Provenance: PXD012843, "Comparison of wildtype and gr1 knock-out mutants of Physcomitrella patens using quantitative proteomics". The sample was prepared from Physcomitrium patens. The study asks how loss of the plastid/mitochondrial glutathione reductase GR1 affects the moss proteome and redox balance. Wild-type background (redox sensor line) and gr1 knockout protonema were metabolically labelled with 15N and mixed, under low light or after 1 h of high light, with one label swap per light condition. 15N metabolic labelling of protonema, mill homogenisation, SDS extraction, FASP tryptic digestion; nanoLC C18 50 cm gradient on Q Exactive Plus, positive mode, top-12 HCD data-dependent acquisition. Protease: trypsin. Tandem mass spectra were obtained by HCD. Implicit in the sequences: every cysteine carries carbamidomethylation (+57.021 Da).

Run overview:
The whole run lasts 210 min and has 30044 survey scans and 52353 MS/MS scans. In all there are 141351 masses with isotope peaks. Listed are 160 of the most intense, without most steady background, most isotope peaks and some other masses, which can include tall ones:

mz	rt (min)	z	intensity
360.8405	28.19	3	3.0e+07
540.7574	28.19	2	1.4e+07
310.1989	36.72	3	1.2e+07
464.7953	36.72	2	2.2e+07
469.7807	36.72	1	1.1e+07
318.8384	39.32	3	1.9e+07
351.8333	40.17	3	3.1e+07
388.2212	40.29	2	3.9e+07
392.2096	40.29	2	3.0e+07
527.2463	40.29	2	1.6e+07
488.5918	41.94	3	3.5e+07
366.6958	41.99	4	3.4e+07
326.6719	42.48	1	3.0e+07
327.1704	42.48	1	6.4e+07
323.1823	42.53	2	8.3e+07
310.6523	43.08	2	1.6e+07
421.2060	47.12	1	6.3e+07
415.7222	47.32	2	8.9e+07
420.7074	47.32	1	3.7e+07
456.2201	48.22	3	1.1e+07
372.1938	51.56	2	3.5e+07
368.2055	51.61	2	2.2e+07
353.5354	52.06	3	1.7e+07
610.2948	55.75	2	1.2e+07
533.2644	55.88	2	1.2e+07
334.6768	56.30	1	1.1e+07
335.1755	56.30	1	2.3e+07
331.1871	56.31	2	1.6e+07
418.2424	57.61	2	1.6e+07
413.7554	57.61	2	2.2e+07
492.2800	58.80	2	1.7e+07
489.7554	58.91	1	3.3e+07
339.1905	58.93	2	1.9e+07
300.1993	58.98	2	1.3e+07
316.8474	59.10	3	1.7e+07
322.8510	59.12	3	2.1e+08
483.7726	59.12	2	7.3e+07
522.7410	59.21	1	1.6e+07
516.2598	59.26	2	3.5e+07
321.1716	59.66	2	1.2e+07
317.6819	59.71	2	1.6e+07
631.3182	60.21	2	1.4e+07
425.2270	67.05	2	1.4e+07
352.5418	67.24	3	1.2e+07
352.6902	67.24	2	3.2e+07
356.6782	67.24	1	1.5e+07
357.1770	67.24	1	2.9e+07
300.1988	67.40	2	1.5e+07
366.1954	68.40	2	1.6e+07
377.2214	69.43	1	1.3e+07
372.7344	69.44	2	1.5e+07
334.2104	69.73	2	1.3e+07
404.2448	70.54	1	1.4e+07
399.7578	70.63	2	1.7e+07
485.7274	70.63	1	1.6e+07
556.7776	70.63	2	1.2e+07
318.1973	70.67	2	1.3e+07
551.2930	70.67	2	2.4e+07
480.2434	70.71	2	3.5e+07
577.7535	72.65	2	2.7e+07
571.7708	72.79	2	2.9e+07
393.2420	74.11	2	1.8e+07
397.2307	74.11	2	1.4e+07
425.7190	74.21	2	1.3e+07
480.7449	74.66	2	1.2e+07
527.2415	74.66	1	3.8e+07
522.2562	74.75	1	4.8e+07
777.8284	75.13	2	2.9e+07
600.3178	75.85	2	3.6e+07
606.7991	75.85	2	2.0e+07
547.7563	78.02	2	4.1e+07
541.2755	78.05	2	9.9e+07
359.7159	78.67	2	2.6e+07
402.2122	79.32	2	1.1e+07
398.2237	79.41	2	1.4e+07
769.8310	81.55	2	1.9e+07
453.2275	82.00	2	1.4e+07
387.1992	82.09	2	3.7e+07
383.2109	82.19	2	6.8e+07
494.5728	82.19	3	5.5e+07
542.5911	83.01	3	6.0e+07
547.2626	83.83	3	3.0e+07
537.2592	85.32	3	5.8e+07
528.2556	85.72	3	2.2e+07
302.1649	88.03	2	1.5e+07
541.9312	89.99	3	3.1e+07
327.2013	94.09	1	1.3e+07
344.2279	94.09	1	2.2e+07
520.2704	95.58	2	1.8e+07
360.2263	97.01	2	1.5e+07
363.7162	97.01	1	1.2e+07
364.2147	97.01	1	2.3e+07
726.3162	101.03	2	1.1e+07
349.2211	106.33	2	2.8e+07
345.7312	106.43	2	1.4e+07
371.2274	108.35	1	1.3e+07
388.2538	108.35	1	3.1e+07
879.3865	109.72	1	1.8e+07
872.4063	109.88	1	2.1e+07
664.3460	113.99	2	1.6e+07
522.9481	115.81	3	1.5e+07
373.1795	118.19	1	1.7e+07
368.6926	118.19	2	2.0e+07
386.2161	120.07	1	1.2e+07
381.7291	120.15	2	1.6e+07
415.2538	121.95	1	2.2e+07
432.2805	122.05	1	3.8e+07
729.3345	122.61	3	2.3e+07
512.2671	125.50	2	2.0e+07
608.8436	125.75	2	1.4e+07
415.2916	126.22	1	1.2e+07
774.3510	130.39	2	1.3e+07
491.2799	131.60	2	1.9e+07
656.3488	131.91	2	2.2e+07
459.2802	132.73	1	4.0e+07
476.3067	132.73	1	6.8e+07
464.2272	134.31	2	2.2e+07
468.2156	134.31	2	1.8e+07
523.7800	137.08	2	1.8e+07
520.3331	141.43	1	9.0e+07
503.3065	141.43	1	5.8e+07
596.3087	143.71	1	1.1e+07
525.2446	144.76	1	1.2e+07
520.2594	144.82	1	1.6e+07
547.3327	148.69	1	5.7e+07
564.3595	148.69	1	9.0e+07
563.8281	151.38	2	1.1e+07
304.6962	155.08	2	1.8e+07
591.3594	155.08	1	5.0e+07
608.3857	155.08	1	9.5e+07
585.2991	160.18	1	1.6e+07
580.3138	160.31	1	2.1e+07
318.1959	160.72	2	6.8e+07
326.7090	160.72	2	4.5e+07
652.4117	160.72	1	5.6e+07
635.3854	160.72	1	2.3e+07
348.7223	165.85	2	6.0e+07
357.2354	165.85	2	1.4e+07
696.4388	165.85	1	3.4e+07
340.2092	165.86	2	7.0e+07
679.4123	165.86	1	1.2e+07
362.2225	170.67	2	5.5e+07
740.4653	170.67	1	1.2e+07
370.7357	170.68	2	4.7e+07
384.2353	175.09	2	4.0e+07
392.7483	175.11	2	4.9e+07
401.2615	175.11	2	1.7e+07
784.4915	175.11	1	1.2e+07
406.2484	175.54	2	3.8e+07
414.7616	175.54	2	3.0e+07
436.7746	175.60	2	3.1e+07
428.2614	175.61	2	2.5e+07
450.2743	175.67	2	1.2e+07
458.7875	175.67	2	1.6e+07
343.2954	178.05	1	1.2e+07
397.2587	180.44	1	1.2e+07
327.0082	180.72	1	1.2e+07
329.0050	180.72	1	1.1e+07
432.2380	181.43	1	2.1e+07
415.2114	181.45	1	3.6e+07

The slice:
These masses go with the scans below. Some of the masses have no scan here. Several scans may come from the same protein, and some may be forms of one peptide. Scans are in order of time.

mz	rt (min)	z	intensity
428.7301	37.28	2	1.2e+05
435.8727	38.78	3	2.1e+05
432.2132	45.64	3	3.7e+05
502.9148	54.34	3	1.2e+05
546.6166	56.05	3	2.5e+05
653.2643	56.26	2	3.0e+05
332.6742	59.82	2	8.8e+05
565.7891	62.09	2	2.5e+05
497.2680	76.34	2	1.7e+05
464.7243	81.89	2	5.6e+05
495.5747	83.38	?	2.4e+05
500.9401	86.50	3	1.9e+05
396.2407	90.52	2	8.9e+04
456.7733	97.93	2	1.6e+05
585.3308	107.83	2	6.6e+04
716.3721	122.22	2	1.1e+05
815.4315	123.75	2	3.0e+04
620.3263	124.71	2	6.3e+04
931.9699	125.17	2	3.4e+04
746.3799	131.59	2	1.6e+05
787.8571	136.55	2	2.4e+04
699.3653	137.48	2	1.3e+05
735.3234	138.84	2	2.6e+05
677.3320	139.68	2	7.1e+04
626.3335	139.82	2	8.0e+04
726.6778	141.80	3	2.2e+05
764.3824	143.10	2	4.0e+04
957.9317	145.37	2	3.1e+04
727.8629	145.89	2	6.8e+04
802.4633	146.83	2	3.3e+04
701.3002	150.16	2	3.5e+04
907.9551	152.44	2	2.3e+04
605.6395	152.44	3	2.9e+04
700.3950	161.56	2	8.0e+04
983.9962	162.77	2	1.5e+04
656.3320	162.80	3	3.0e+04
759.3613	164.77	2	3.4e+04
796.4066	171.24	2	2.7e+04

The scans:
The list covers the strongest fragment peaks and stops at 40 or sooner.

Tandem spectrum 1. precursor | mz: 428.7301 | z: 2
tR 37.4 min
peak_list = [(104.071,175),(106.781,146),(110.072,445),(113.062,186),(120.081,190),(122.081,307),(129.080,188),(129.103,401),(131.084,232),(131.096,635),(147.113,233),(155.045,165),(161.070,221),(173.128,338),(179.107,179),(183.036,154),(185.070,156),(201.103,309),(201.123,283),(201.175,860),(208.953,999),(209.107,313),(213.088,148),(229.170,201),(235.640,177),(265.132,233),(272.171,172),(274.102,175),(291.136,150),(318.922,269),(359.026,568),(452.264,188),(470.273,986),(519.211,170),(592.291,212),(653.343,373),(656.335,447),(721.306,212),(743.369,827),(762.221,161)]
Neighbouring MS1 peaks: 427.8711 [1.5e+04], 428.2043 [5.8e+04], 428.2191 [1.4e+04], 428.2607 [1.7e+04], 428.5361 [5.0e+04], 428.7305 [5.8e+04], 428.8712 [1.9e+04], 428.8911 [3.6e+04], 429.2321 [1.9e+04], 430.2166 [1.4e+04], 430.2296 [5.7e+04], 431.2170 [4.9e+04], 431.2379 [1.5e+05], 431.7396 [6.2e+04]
Peak identities:
272.171	y2
470.273	y4
235.640	y4(2+)
656.335	y6
743.369	y7
201.123	b2
452.264	y4-18
173.128	a2
274.102	int SGE
Peptide matches:
#1 ISGEPTPR (moderate, 65%)
Protein: Cullin-associated NEDD8-dissociated protein 1 (LOC112281383, A0A7I4DP24), if the peptide is right

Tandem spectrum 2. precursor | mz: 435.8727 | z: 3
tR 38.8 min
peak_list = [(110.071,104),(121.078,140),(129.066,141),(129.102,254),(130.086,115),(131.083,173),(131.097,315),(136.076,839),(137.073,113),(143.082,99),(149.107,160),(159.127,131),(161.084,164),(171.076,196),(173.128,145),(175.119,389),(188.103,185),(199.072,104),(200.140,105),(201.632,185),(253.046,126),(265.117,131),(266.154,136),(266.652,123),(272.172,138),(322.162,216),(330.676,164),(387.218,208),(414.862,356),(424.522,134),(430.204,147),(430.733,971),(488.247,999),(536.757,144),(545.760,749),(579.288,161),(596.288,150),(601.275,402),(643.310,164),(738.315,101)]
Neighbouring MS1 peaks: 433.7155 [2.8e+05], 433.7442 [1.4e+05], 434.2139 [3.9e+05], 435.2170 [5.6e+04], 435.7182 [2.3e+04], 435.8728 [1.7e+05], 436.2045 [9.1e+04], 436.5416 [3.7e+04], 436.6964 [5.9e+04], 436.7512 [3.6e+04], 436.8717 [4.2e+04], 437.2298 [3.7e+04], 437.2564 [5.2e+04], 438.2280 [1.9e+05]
Peak identities:
175.119	y1
201.632	y3(2+)
266.154	y4(2+)
330.676	y5(2+)
387.218	y6(2+)
430.733	y7(2+)
488.247	y8(2+)
545.760	y9(2+)
596.288	y10(2+)
643.310	y5-17
322.162	y5-17(2+)
536.757	y9-18(2+)
199.072	b2-17
188.103	a2
Peptide matches:
#1 NTDDSLEEARR (very strong, 99%)
Protein: Uncharacterized protein (LOC112277609, A0A2K1IDB4)

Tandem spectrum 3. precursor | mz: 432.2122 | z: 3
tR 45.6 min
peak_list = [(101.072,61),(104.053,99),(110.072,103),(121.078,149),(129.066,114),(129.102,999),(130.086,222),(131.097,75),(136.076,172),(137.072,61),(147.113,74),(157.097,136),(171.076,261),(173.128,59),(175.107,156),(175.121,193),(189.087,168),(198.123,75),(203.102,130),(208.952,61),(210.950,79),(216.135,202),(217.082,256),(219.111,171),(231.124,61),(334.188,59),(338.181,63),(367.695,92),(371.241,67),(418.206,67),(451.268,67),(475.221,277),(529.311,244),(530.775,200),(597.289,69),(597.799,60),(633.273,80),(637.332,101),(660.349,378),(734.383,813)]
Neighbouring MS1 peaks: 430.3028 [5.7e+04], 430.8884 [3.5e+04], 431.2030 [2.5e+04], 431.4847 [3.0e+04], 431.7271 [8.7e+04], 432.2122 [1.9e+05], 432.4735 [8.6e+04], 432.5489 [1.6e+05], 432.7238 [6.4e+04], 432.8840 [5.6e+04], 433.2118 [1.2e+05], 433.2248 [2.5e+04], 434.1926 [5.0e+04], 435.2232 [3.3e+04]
Peak identities:
175.121	y1
338.181	y2
451.268	y3
637.332	y5
734.383	y6
367.695	y6(2+)
597.289	y10(2+)
217.082	b2
530.775	y9-18(2+)
189.087	a2
136.076	imm. Y
Peptide matches:
#1 TDESKPGEIYR (very strong, 99%)
Protein: Aldonolactonase (ALase2, A9SRU4)

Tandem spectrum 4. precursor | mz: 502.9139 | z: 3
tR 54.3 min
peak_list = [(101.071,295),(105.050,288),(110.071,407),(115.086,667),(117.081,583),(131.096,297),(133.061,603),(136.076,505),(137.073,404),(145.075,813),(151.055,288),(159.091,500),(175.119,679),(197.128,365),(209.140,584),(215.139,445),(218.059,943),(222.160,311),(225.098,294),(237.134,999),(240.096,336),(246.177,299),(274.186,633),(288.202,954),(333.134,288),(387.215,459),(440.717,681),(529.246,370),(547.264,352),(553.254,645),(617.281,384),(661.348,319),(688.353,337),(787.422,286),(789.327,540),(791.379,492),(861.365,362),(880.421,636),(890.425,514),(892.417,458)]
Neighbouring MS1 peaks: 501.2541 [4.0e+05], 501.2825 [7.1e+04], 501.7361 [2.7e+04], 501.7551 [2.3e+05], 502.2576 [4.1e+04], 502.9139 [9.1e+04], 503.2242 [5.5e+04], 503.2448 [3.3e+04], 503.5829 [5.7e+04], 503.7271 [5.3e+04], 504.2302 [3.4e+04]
Peak identities:
175.119	y1
288.202	y2
880.421	y7
440.717	y7(2+)
553.254	y9-17(2+)
617.281	y10-18(2+)
115.086	a2
101.071	imm. Q
110.071	imm. H
Peptide matches:
#1 AAIEQNPQDHDLR (strong, 90%)
Protein: J domain-containing protein (LOC112278813, A0A2K1L0V2)

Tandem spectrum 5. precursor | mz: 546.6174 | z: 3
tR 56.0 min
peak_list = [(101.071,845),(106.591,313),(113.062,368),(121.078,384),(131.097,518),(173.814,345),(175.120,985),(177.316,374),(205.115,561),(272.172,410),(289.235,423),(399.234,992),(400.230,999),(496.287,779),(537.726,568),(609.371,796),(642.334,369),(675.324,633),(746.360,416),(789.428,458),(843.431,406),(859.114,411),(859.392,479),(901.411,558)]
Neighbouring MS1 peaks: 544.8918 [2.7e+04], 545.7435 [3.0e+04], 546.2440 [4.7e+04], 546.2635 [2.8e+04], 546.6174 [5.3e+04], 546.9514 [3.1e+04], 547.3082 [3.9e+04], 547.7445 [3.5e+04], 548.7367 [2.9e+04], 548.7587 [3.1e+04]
Peak identities:
175.120	y1
400.230	y3
642.334	y5
901.411	y8
399.234	b3
496.287	b4
609.371	b5
101.071	imm. Q
Peptide matches:
#1 RLEPLQDGSQNPQR (very strong, 99%)
Protein: glutamate synthase (NADH) (LOC112291706, A0A2K1JGX6)

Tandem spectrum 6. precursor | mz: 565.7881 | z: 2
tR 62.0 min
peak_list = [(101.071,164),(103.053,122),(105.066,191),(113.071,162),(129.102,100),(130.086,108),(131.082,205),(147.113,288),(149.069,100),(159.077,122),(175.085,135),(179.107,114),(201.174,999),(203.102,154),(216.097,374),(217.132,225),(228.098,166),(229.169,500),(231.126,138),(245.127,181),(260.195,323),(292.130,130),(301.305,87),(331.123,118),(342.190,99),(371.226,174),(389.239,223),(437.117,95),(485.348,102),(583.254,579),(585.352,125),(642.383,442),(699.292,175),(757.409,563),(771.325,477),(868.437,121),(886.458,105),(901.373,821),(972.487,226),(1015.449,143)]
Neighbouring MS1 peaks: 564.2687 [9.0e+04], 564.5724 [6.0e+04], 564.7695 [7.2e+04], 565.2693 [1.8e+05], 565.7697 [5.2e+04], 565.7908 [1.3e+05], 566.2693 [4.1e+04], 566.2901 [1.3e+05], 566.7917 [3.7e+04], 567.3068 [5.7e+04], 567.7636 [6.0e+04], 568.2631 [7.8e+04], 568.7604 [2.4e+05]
Peak identities:
147.113	y1
260.195	y2
389.239	y3
585.352	y5
642.383	y6
757.409	y7
972.487	y9
159.077	b2
129.102	y1-18
130.086	y1-17
371.226	y3-18
868.437	y8-17
228.098	b3-18
131.082	a2
331.123	int SQD
101.071	imm. Q
Peptide matches:
#1 GTSQDGPVELK (very strong, 99%)
Protein: VWFA domain-containing protein (LOC112285653, A0A2K1K686)

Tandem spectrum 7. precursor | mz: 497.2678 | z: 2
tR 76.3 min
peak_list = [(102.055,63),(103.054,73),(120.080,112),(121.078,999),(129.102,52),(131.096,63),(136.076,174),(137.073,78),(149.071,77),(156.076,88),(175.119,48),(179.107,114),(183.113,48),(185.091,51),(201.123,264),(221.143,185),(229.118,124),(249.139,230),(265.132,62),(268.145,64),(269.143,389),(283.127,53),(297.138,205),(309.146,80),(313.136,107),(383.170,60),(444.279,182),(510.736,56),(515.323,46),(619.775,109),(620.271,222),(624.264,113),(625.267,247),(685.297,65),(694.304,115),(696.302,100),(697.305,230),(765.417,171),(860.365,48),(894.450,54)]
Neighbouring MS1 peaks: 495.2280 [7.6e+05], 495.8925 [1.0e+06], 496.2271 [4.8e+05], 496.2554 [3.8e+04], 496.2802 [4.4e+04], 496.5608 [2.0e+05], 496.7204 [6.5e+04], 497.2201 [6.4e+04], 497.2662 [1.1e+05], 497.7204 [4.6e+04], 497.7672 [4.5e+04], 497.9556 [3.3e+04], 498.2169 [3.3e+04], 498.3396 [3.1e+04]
Peak identities:
444.279	y4
515.323	y5
765.417	y7
894.450	y8
229.118	b2
129.102	y1-18
201.123	a2
102.055	imm. E
136.076	imm. Y
Peptide matches:
#1 VESYAPSLK (very strong, 99%)
Protein: Uncharacterized protein (LOC112288143, A0A2K1JTF1)

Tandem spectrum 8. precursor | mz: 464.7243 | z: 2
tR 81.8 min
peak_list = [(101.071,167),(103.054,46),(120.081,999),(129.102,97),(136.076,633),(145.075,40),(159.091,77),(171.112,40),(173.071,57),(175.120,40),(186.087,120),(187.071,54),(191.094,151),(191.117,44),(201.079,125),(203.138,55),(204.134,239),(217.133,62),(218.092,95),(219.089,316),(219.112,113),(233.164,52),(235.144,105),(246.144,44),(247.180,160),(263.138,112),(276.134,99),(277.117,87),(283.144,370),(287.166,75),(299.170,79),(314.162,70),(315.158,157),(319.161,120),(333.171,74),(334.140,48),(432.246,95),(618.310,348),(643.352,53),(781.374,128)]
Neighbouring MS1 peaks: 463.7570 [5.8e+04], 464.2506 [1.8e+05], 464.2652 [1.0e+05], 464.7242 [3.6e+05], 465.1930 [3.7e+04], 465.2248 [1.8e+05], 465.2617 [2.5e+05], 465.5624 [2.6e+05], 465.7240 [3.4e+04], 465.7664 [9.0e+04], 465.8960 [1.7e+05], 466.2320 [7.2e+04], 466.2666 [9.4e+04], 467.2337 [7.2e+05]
Peak identities:
204.134	y2
319.161	y3
432.246	y4
618.310	y6
781.374	y7
129.102	y1-18
283.144	a2
187.071	int GE
120.081	imm. F
136.076	imm. Y
Peptide matches:
#1 FYGELDGK (very strong, 99%)
Protein: Polyunsaturated fatty acid specific elongation enzyme 1 (PSE1, Q8S4Q5)

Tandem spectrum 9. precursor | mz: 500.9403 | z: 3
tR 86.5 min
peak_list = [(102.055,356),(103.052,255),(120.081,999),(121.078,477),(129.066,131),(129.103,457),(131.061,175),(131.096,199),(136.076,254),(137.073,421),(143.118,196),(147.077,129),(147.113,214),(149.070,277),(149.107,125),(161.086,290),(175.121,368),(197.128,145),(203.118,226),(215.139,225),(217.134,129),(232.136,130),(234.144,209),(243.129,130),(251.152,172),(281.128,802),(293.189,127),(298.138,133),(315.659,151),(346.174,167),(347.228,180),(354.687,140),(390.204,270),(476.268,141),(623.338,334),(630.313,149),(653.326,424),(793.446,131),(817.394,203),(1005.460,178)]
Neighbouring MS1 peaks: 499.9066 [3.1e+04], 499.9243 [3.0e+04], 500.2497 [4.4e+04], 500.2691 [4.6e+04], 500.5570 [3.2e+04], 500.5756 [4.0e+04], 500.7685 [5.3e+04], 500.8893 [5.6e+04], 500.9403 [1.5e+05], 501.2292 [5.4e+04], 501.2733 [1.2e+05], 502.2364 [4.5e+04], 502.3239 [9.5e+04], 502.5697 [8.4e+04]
Peak identities:
147.113	y1
234.144	y2
347.228	y3
476.268	y4
623.338	y5
793.446	y7
630.313	y11(2+)
354.687	b6(2+)
390.204	b7(2+)
129.103	y1-18
346.174	b6-17(2+)
102.055	imm. E
120.081	imm. F
Peptide matches:
#1 KLEHAEAVFELSK (very strong, 99%)
Protein: CSC1-like protein ERD4 (LOC112289665, A9S3X9)

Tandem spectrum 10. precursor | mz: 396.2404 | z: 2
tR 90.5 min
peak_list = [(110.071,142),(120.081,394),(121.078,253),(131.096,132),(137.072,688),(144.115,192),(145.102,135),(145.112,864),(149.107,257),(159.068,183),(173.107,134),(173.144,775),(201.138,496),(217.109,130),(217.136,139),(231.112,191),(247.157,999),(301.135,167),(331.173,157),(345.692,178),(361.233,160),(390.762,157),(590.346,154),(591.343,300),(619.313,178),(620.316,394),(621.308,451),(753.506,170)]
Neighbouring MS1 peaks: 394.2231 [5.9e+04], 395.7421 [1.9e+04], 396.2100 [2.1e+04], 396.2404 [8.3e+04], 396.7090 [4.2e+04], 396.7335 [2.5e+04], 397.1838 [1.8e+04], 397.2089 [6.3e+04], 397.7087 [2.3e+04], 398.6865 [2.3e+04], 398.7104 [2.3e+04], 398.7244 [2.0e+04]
Peak identities: none
Peptide matches: no peptide assigned

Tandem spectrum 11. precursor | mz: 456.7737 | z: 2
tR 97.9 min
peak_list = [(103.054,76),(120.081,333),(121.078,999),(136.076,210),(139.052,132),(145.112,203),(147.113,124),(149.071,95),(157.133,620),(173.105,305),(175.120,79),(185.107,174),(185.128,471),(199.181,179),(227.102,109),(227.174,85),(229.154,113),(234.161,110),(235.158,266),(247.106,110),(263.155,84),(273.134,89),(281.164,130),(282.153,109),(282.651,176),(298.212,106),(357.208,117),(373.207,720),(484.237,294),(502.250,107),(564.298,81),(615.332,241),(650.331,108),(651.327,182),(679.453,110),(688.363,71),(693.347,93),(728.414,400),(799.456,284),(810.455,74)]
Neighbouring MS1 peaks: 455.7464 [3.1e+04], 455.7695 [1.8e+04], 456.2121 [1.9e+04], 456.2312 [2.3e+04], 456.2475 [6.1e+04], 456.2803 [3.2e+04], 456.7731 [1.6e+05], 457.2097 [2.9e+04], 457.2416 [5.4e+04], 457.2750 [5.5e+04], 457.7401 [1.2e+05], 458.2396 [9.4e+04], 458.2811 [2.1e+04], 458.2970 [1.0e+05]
Peak identities:
147.113	y1
373.207	y3
502.250	y4
615.332	y5
728.414	y6
799.456	y7
185.128	b2
298.212	b3
484.237	y4-18
157.133	a2
199.181	int LI-28
227.102	int EP
227.174	int LI
Peptide matches:
#1 LALIEPEK (very strong, 99%)
Protein: Cullin-associated NEDD8-dissociated protein 1 (LOC112281383, A0A7I4DP24)

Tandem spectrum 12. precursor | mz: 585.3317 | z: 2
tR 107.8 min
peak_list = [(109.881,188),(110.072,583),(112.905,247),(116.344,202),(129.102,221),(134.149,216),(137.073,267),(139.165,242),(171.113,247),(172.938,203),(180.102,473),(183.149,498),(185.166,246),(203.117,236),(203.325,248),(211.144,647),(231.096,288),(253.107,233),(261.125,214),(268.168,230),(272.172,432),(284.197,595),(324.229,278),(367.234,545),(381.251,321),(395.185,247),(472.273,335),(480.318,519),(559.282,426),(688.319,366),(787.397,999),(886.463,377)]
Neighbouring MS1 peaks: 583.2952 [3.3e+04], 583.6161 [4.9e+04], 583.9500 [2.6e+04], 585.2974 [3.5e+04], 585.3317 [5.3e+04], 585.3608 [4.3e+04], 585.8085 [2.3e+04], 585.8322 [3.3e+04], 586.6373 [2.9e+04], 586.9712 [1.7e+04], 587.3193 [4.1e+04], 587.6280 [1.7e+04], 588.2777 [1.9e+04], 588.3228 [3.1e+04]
Peak identities:
272.172	y2
559.282	y5
787.397	y7
886.463	y8
171.113	b2
284.197	b3
Peptide matches:
#1 IGLVVESAEPR (very strong, 99%)
Protein: glutamate synthase (NADH) (LOC112291706, A0A2K1JGX6)

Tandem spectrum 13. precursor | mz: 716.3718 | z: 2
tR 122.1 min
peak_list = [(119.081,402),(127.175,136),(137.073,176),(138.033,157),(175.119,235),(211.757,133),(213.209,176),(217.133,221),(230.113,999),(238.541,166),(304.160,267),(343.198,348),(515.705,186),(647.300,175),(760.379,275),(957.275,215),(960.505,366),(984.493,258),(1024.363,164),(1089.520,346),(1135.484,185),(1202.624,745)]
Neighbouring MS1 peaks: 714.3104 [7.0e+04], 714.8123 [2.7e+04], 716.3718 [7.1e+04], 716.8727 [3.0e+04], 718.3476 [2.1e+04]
Peak identities:
175.119	y1
304.160	y2
647.300	y5
760.379	y6
960.505	y8
1202.624	y10
230.113	b2
343.198	b3
Peptide matches:
#1 TQLETVLVEDER (very strong, 99%)
Protein: DUF3054 domain-containing protein (LOC112283069, A0A2K1KFQ4)

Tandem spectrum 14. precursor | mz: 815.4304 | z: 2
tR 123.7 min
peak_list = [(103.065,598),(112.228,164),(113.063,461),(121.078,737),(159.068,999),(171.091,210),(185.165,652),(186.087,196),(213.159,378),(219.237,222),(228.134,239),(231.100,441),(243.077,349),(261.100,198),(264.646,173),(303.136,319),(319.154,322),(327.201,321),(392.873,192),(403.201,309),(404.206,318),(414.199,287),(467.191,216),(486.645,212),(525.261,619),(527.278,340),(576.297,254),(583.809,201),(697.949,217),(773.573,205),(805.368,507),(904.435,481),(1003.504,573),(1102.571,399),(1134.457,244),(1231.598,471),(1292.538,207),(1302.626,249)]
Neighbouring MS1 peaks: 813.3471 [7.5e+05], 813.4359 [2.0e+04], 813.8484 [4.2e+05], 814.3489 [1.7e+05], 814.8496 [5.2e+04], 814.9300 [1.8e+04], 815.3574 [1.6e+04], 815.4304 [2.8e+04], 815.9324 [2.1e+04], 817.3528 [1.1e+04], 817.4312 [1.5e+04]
Peak identities:
576.297	y5
805.368	y7
904.435	y8
1003.504	y9
1102.571	y10
213.159	b2
327.201	b3
527.278	b5
185.165	a2
414.199	int NAEV
Peptide matches:
#1 VLNAEVVVNDSDNIK at M+1 (very strong, 99%)
Protein: Uncharacterized protein (PHYPA_028084, A0A2K1IJD4)

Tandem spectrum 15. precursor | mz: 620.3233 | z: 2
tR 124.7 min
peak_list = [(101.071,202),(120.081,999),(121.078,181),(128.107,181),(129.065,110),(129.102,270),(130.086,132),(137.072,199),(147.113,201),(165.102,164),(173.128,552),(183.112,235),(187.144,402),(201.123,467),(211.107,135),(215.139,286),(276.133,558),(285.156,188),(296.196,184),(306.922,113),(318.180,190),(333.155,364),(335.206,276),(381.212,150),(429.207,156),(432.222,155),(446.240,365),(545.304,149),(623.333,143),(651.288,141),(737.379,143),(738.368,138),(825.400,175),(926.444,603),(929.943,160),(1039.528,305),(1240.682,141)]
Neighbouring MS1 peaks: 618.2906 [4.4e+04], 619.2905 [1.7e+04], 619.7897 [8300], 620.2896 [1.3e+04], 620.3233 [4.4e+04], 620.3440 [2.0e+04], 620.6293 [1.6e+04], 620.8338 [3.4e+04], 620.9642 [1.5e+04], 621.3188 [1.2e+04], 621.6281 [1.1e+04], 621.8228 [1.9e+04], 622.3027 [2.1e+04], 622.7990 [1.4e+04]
Peak identities:
147.113	y1
623.333	y5
738.368	y6
825.400	y7
926.444	y8
1039.528	y9
201.123	b2
129.102	y1-18
130.086	y1-17
183.112	b2-18
296.196	b3-18
173.128	a2
187.144	int TL-28
215.139	int TL
120.081	imm. F
Peptide matches:
#1 VTLTSDSFLEK (strong, 90%)
Protein: VWFA domain-containing protein (LOC112285653, A0A2K1K686)

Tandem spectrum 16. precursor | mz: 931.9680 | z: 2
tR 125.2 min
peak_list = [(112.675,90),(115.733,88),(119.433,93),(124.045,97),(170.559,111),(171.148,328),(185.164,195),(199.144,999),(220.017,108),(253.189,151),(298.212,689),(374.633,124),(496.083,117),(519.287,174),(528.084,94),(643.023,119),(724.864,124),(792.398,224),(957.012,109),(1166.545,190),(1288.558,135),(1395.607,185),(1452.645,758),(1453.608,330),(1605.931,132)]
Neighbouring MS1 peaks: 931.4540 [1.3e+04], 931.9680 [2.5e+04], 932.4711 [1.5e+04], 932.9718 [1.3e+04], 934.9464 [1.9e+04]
Peak identities:
519.287	y5
792.398	y7
1166.545	y11
1395.607	y14
1452.645	y15
199.144	b2
298.212	b3
171.148	a2
Peptide matches:
#1 VVVIGGGDTGTDCIGTSVR (strong, 90%)
Protein: glutamate synthase (NADH) (LOC112291706, A0A2K1JGX6)

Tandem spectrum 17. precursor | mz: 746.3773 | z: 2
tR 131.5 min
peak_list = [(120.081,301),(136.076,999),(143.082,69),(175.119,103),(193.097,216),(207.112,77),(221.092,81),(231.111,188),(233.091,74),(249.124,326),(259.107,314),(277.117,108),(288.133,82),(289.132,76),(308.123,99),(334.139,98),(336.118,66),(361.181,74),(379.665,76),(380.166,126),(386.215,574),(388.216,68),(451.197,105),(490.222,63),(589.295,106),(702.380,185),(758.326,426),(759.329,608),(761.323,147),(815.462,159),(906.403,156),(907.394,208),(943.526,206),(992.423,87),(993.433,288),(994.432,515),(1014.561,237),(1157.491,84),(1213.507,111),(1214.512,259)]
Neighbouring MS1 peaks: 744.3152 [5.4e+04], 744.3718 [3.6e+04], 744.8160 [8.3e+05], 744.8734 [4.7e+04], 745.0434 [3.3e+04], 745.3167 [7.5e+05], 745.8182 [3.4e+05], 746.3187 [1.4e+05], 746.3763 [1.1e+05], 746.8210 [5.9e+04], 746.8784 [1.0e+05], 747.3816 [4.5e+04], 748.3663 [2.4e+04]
Peak identities:
175.119	y1
361.181	y3
490.222	y4
589.295	y5
702.380	y6
815.462	y7
943.526	y8
1014.561	y9
143.082	b2
336.118	int DGY
136.076	imm. Y
Peptide matches:
#1 AADGYAQLIVEGER (very strong, 99%)
Protein: VWFA domain-containing protein (LOC112285653, A0A2K1K686)
Another precursor seems to contribute: EFGYSFPCDGPGR [z=2] - b2 277.117, b3 334.139, y4 386.215, y7 758.326, y9 992.423

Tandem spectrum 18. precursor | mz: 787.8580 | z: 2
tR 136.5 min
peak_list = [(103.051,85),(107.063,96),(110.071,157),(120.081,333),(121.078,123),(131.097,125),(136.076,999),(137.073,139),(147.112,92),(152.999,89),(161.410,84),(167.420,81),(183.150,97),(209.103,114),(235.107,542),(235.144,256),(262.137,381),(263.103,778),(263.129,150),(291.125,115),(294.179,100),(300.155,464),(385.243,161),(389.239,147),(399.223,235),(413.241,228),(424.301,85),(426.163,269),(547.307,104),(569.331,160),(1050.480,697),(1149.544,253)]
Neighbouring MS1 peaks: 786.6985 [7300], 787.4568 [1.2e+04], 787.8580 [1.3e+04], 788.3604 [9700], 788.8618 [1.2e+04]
Peak identities:
147.112	y1
389.239	y3
1050.480	y9
1149.544	y10
263.103	b2
426.163	b3
235.107	a2
120.081	imm. F
136.076	imm. Y
Peptide matches:
#1 DFYVGECSEVLEK (strong, 90%)
Protein: Cytochrome b5 heme-binding domain-containing protein (LOC112274689, A0A7I4CBJ3)

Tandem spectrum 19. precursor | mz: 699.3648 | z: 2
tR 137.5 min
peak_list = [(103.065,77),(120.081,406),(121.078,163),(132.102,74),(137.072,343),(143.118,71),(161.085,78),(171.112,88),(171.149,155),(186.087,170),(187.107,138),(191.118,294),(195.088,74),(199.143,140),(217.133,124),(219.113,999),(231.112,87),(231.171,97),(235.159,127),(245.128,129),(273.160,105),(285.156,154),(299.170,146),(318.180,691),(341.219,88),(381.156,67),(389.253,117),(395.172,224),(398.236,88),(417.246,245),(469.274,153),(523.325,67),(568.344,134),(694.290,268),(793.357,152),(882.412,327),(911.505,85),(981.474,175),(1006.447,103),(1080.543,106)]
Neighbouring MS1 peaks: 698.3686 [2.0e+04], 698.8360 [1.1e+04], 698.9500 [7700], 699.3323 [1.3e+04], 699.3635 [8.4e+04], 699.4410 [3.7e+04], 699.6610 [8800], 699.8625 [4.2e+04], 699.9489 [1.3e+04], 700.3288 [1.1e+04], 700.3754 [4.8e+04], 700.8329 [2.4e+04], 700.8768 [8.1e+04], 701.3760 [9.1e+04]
Peak identities: none
Peptide matches: unidentified

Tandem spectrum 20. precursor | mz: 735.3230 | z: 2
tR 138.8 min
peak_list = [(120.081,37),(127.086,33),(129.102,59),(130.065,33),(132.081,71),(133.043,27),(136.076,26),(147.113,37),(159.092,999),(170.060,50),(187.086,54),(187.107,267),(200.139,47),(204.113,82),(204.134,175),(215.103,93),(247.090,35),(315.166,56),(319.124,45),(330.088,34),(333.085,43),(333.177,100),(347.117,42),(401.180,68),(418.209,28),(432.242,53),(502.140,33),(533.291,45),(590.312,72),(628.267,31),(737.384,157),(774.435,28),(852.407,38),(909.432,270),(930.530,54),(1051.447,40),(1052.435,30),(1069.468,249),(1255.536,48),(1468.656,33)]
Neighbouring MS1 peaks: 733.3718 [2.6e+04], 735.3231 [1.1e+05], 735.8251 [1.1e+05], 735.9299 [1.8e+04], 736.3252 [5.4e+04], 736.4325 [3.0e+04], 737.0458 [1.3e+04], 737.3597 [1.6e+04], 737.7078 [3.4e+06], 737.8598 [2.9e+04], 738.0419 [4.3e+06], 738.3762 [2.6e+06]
Peak identities:
147.113	y1
204.134	y2
333.177	y3
432.242	y4
533.291	y5
590.312	y6
737.384	y7
852.407	y8
909.432	y9
1069.468	y10
1255.536	y11
628.267	y11(2+)
215.103	b2
401.180	b3
129.102	y1-18
315.166	y3-18
1051.447	y10-18
1052.435	y10-17
187.107	a2
319.124	int WC-28
333.085	int CGD
347.117	int WC
120.081	imm. F
133.043	imm. C(cam)
159.092	imm. W
Peptide matches:
#1 DVWCGDFGTVEGK (very strong, 99%)
Protein: GDSL esterase/lipase (LOC112274425, A9T7R2)

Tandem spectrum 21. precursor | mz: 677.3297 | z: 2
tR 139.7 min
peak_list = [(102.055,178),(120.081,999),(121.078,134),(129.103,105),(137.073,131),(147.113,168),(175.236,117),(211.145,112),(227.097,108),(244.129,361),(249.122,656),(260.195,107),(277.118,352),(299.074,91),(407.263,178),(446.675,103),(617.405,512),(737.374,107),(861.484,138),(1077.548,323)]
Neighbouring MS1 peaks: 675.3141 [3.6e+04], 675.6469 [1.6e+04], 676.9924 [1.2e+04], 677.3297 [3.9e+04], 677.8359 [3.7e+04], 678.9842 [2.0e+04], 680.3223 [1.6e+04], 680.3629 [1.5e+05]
Peak identities:
147.113	y1
260.195	y2
407.263	y3
617.405	y5
861.484	y7
1077.548	y9
277.118	b2
129.103	y1-18
249.122	a2
211.145	int PL
102.055	imm. E
120.081	imm. F
Peptide matches:
#1 FESEEDPLFLK (very strong, 99%)
Protein: trans-cinnamate 4-monooxygenase (LOC112277388, A0A2K1IEE9)

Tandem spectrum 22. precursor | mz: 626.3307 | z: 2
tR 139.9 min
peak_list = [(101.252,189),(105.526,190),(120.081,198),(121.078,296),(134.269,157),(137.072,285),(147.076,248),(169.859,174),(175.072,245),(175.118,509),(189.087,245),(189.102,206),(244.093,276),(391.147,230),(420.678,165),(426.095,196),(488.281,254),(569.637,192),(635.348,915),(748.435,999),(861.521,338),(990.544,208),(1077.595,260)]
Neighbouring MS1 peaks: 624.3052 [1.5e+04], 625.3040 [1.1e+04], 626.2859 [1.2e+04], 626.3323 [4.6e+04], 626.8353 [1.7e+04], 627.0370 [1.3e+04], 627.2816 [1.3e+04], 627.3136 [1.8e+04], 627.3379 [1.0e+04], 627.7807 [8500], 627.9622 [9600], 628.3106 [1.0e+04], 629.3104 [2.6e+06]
Peak identities:
175.118	y1
488.281	y4
635.348	y5
748.435	y6
861.521	y7
990.544	y8
1077.595	y9
175.072	b2
391.147	b4
244.093	b3-18
147.076	a2
120.081	imm. F
Peptide matches:
#1 SSSELIFVVDR (very strong, 99%)
Protein: VWFA domain-containing protein (LOC112285653, A0A2K1K686)

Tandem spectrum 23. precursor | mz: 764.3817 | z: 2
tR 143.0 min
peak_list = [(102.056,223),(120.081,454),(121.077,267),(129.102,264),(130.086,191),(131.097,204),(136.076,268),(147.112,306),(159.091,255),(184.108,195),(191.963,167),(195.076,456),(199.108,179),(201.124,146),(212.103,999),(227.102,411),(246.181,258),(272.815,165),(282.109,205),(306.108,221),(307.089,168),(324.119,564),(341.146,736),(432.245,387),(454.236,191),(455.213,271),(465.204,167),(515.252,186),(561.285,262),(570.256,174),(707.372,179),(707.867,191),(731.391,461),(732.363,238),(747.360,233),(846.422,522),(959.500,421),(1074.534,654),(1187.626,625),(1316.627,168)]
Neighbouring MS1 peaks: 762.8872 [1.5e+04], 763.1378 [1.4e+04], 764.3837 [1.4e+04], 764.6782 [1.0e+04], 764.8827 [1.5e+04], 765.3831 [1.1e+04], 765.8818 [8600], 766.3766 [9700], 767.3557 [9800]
Peak identities:
147.112	y1
246.181	y2
432.245	y4
561.285	y5
731.391	y7
846.422	y8
959.500	y9
1074.534	y10
1187.626	y11
707.372	y13(2+)
212.103	b2
341.146	b3
454.236	b4
129.102	y1-18
130.086	y1-17
195.076	b2-17
324.119	b3-17
184.108	a2
199.108	int PE-28
227.102	int PE
455.213	int PELD
102.056	imm. E
707.867	y13(2+) 13C
Peptide matches:
#1 NPELDIDGLEGEVK (very strong, 99%)
Protein: Ferredoxin thioredoxin reductase alpha chain domain-containing protein (LOC112280892, A0A2K1KQJ5)

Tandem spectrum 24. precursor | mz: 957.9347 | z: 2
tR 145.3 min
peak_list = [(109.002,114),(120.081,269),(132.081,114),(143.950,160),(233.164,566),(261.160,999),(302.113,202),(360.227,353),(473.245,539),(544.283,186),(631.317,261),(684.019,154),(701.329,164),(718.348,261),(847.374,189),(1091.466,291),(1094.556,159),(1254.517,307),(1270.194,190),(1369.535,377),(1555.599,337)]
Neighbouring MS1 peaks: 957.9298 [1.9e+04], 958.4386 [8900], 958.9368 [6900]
Peak identities:
473.245	y4
631.317	y6
718.348	y7
847.374	y8
1091.466	y10
1254.517	y11
1369.535	y12
1555.599	y13
261.160	b2
360.227	b3
701.329	y7-17
233.164	a2
302.113	int WD
120.081	imm. F
Peptide matches:
#1 IFVWDYDEESGTPSNR (very strong, 99%)
Protein: Aldonolactonase (ALase2, A9SRU4)

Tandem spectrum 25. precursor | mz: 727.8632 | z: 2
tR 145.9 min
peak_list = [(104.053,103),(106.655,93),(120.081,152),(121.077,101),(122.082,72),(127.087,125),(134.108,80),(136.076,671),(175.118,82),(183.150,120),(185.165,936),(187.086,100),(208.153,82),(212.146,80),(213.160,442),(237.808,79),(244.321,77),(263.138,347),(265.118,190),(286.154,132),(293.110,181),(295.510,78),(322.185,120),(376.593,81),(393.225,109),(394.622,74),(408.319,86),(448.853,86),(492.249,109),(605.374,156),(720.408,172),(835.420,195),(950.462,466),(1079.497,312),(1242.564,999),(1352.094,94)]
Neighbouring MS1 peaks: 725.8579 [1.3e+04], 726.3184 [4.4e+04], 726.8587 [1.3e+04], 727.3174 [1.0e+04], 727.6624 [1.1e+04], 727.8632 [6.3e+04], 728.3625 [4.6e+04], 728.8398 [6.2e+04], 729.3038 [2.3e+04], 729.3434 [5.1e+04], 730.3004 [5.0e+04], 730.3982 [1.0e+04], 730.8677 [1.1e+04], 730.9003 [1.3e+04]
Peak identities:
175.118	y1
322.185	y2
393.225	y3
605.374	y5
720.408	y6
835.420	y7
950.462	y8
1079.497	y9
1242.564	y10
213.160	b2
185.165	a2
263.138	int VY
120.081	imm. F
136.076	imm. Y
Peptide matches:
#1 IVYEDDDVLAFR (very strong, 99%)
Protein: HIT domain-containing protein (LOC112279173, A0A7I4D1P6)

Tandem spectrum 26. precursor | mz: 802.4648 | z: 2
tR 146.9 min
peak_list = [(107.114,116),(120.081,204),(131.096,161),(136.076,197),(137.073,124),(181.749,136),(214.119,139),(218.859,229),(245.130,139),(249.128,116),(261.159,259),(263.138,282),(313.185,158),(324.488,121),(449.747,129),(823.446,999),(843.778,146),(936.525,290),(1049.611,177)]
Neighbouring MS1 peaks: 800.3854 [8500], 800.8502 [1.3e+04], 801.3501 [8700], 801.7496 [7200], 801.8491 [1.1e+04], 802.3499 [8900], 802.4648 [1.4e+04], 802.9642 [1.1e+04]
Peak identities:
823.446	y7
936.525	y8
1049.611	y9
313.185	b3
Peptide matches:
#1 VVNLELLPQPPQTR (strong, 90%)
Protein: glutamate synthase (NADH) (LOC112291706, A0A2K1JGX6)

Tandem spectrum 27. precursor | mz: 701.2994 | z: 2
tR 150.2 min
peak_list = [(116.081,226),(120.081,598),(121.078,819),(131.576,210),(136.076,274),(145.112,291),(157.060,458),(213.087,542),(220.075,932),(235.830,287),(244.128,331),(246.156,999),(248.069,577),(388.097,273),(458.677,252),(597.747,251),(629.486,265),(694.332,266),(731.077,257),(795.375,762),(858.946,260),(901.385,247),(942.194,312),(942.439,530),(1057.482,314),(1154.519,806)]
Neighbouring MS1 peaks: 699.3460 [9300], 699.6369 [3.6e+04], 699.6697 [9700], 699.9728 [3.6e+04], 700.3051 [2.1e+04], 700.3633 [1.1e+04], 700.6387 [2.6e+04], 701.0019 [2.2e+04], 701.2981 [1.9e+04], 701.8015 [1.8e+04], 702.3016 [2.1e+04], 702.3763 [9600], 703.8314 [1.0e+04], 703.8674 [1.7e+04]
Peak identities:
246.156	y2
694.332	y5
795.375	y6
942.439	y7
1057.482	y8
1154.519	y9
248.069	b2
220.075	a2
213.087	int PD
120.081	imm. F
Peptide matches:
#1 CSPDFTFWDAR (very strong, 99%)
Protein: GDSL esterase/lipase (LOC112274425, A9T7R2)

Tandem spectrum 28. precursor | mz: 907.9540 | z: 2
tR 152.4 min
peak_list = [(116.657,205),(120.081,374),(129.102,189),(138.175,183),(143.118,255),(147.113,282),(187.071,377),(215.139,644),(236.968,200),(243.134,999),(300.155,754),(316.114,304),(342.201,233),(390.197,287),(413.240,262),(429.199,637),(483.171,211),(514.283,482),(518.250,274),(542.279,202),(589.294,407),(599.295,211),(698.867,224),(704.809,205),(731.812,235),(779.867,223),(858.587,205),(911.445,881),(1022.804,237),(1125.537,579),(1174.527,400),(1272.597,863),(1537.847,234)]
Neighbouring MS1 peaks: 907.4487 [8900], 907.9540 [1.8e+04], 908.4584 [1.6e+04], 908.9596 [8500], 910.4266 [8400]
Peak identities:
147.113	y1
390.197	y3
589.294	y5
187.071	b2
300.155	b3
413.240	b4
542.279	b5
129.102	y1-18
514.283	a5
342.201	int DLL
Peptide matches:
#1 ADLLEVDEEVIAQNEK (very strong, 99%)
Protein: glutamate synthase (NADH) (LOC112291706, A0A2K1JGX6)

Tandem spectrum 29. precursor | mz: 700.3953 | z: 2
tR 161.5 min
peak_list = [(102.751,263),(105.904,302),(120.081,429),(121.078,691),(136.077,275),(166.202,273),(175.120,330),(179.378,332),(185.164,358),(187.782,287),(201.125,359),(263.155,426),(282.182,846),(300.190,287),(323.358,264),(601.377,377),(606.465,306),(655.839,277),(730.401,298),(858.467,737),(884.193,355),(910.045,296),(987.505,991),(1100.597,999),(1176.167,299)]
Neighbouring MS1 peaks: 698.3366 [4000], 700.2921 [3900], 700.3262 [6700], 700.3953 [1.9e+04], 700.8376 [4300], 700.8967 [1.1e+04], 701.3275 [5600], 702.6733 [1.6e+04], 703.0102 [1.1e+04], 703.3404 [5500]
Peak identities:
175.120	y1
601.377	y5
730.401	y6
858.467	y7
987.505	y8
1100.597	y9
201.125	b2
300.190	b3
282.182	b3-18
Peptide matches:
#1 ISVLEQELEALR (very strong, 99%)
Protein: Uncharacterized protein (LOC112293578, A0A2K1J9K2)

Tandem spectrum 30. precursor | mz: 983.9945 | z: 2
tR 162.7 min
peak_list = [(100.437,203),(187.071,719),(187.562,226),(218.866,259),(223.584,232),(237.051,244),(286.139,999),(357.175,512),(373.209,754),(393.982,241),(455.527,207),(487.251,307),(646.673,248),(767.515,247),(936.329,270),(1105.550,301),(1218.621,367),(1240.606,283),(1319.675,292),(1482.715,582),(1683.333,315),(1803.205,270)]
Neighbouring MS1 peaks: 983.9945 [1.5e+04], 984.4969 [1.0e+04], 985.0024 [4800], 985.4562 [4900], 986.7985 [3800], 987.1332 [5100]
Peak identities:
373.209	y3
487.251	y4
1105.550	y9
1218.621	y10
1319.675	y11
187.071	b2
286.139	b3
357.175	b4
Peptide matches:
#1 DAVAQYTLEQTFLNPEK (very strong, 99%)
Protein: VWFA domain-containing protein (LOC112285653, A0A2K1K686)

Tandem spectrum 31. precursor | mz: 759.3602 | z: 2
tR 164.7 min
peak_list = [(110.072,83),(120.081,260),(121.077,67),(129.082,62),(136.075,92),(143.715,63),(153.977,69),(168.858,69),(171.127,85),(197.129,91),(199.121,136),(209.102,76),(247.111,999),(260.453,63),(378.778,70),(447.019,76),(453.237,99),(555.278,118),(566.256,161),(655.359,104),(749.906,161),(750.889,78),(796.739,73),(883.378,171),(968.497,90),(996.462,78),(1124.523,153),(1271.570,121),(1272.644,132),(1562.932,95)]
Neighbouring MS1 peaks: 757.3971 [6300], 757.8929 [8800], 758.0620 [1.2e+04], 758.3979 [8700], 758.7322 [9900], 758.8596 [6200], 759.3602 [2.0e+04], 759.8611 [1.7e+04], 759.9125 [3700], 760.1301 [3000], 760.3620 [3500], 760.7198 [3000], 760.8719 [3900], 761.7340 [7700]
Peak identities:
247.111	y2
209.102	b2
566.256	b5
883.378	b8
996.462	b9
1124.523	b10
1271.570	b11
110.072	imm. H
120.081	imm. F
136.075	imm. Y
Peptide matches:
#1 HAEIDPYGIQFPM (very strong, 99%)
Protein: GDSL esterase/lipase (LOC112274425, A9T7R2)

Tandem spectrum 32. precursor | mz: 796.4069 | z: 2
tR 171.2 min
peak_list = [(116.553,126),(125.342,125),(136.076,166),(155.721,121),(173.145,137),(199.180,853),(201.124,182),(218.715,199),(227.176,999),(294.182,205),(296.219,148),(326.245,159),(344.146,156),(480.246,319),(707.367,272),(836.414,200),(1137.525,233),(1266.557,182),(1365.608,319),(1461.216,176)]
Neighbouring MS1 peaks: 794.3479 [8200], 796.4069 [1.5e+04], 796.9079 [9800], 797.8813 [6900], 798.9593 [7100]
Peak identities:
294.182	y2
480.246	y4
707.367	y7
836.414	y8
1137.525	y10
1266.557	y11
227.176	b2
326.245	b3
199.180	a2
344.146	int VED
Peptide matches:
#1 LLVEDWEGAVADFK (very strong, 99%)
Protein: J domain-containing protein (LOC112278813, A0A2K1L0V2)

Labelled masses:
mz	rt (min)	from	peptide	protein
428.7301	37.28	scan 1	ISGEPTPR (uncertain)	Cullin-associated NEDD8-dissociated protein 1 (A0A7I4DP24), if the peptide is right
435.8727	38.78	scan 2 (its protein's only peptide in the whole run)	NTDDSLEEARR	Uncharacterized protein (A0A2K1IDB4) (rests on one peptide)
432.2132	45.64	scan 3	TDESKPGEIYR	ALase2
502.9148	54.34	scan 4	AAIEQNPQDHDLR	J domain-containing protein (A0A2K1L0V2)
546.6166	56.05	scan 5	RLEPLQDGSQNPQR	glutamate synthase (NADH) (A0A2K1JGX6)
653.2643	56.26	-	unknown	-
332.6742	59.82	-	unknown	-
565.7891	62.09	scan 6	GTSQDGPVELK	VWFA domain-containing protein (A0A2K1K686)
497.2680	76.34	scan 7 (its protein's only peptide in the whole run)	VESYAPSLK	Uncharacterized protein (A0A2K1JTF1) (rests on one peptide)
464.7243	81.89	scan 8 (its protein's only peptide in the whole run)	FYGELDGK	PSE1 (rests on one peptide)
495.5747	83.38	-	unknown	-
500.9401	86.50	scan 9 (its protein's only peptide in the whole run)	KLEHAEAVFELSK	CSC1-like protein ERD4 (A9S3X9) (rests on one peptide)
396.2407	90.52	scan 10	unknown	-
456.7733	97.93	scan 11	LALIEPEK	Cullin-associated NEDD8-dissociated protein 1 (A0A7I4DP24)
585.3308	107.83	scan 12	IGLVVESAEPR	glutamate synthase (NADH) (A0A2K1JGX6)
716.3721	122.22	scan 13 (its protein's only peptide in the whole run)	TQLETVLVEDER	DUF3054 domain-containing protein (A0A2K1KFQ4) (rests on one peptide)
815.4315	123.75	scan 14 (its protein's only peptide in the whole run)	VLNAEVVVNDSDNIK at M+1	Uncharacterized protein (A0A2K1IJD4) (rests on one peptide)
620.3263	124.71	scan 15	VTLTSDSFLEK	VWFA domain-containing protein (A0A2K1K686)
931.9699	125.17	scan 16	VVVIGGGDTGTDCIGTSVR	glutamate synthase (NADH) (A0A2K1JGX6)
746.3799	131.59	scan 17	AADGYAQLIVEGER	VWFA domain-containing protein (A0A2K1K686)
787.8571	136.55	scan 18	DFYVGECSEVLEK	Cytochrome b5 heme-binding domain-containing protein (A0A7I4CBJ3)
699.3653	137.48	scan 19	unknown	-
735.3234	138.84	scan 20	DVWCGDFGTVEGK	GDSL esterase/lipase (A9T7R2)
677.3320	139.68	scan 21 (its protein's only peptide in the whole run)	FESEEDPLFLK	trans-cinnamate 4-monooxygenase (A0A2K1IEE9) (rests on one peptide)
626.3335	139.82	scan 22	SSSELIFVVDR	VWFA domain-containing protein (A0A2K1K686)
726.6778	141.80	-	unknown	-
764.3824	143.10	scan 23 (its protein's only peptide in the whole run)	NPELDIDGLEGEVK	Ferredoxin thioredoxin reductase alpha chain domain-containing protein (A0A2K1KQJ5) (rests on one peptide)
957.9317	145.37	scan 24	IFVWDYDEESGTPSNR	ALase2
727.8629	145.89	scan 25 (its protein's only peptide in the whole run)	IVYEDDDVLAFR	HIT domain-containing protein (A0A7I4D1P6) (rests on one peptide)
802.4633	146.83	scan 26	VVNLELLPQPPQTR	glutamate synthase (NADH) (A0A2K1JGX6)
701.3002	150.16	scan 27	CSPDFTFWDAR	GDSL esterase/lipase (A9T7R2)
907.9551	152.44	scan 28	ADLLEVDEEVIAQNEK	glutamate synthase (NADH) (A0A2K1JGX6)
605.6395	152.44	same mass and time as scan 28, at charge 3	ADLLEVDEEVIAQNEK	glutamate synthase (NADH) (A0A2K1JGX6)
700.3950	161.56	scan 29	ISVLEQELEALR	Uncharacterized protein (A0A2K1J9K2)
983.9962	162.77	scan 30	DAVAQYTLEQTFLNPEK	VWFA domain-containing protein (A0A2K1K686)
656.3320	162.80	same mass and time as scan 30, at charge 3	DAVAQYTLEQTFLNPEK	VWFA domain-containing protein (A0A2K1K686)
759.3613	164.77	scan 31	HAEIDPYGIQFPM	GDSL esterase/lipase (A9T7R2)
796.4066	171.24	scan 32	LLVEDWEGAVADFK	J domain-containing protein (A0A2K1L0V2)

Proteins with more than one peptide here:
- Scans 3 and 24: 2 peptides of Aldonolactonase (ALase2, A9SRU4). These scans cover residues 139-149 and 189-204 of its 313 residues.
- Scans 4 and 32: 2 peptides of J domain-containing protein (LOC112278813, A0A2K1L0V2). These scans cover residues 367-393 of its 514 residues.
- Scans 5, 12, 16, 26 and 28: 5 peptides of glutamate synthase (NADH) (LOC112291706, A0A2K1JGX6). These scans cover residues 804-814, 1069-1082, 1343-1358, 1995-2013 and 2019-2032 of its 2213 residues.
- Scans 6, 15, 17, 22 and 30: 5 peptides of VWFA domain-containing protein (LOC112285653, A0A2K1K686). These scans cover residues 34-50, 223-233, 276-286, 431-444 and 581-591 of its 998 residues.
- Scans 20, 27 and 31: 3 peptides of GDSL esterase/lipase (LOC112274425, A9T7R2). These scans cover residues 57-69, 343-355 and 403-413 of its 414 residues.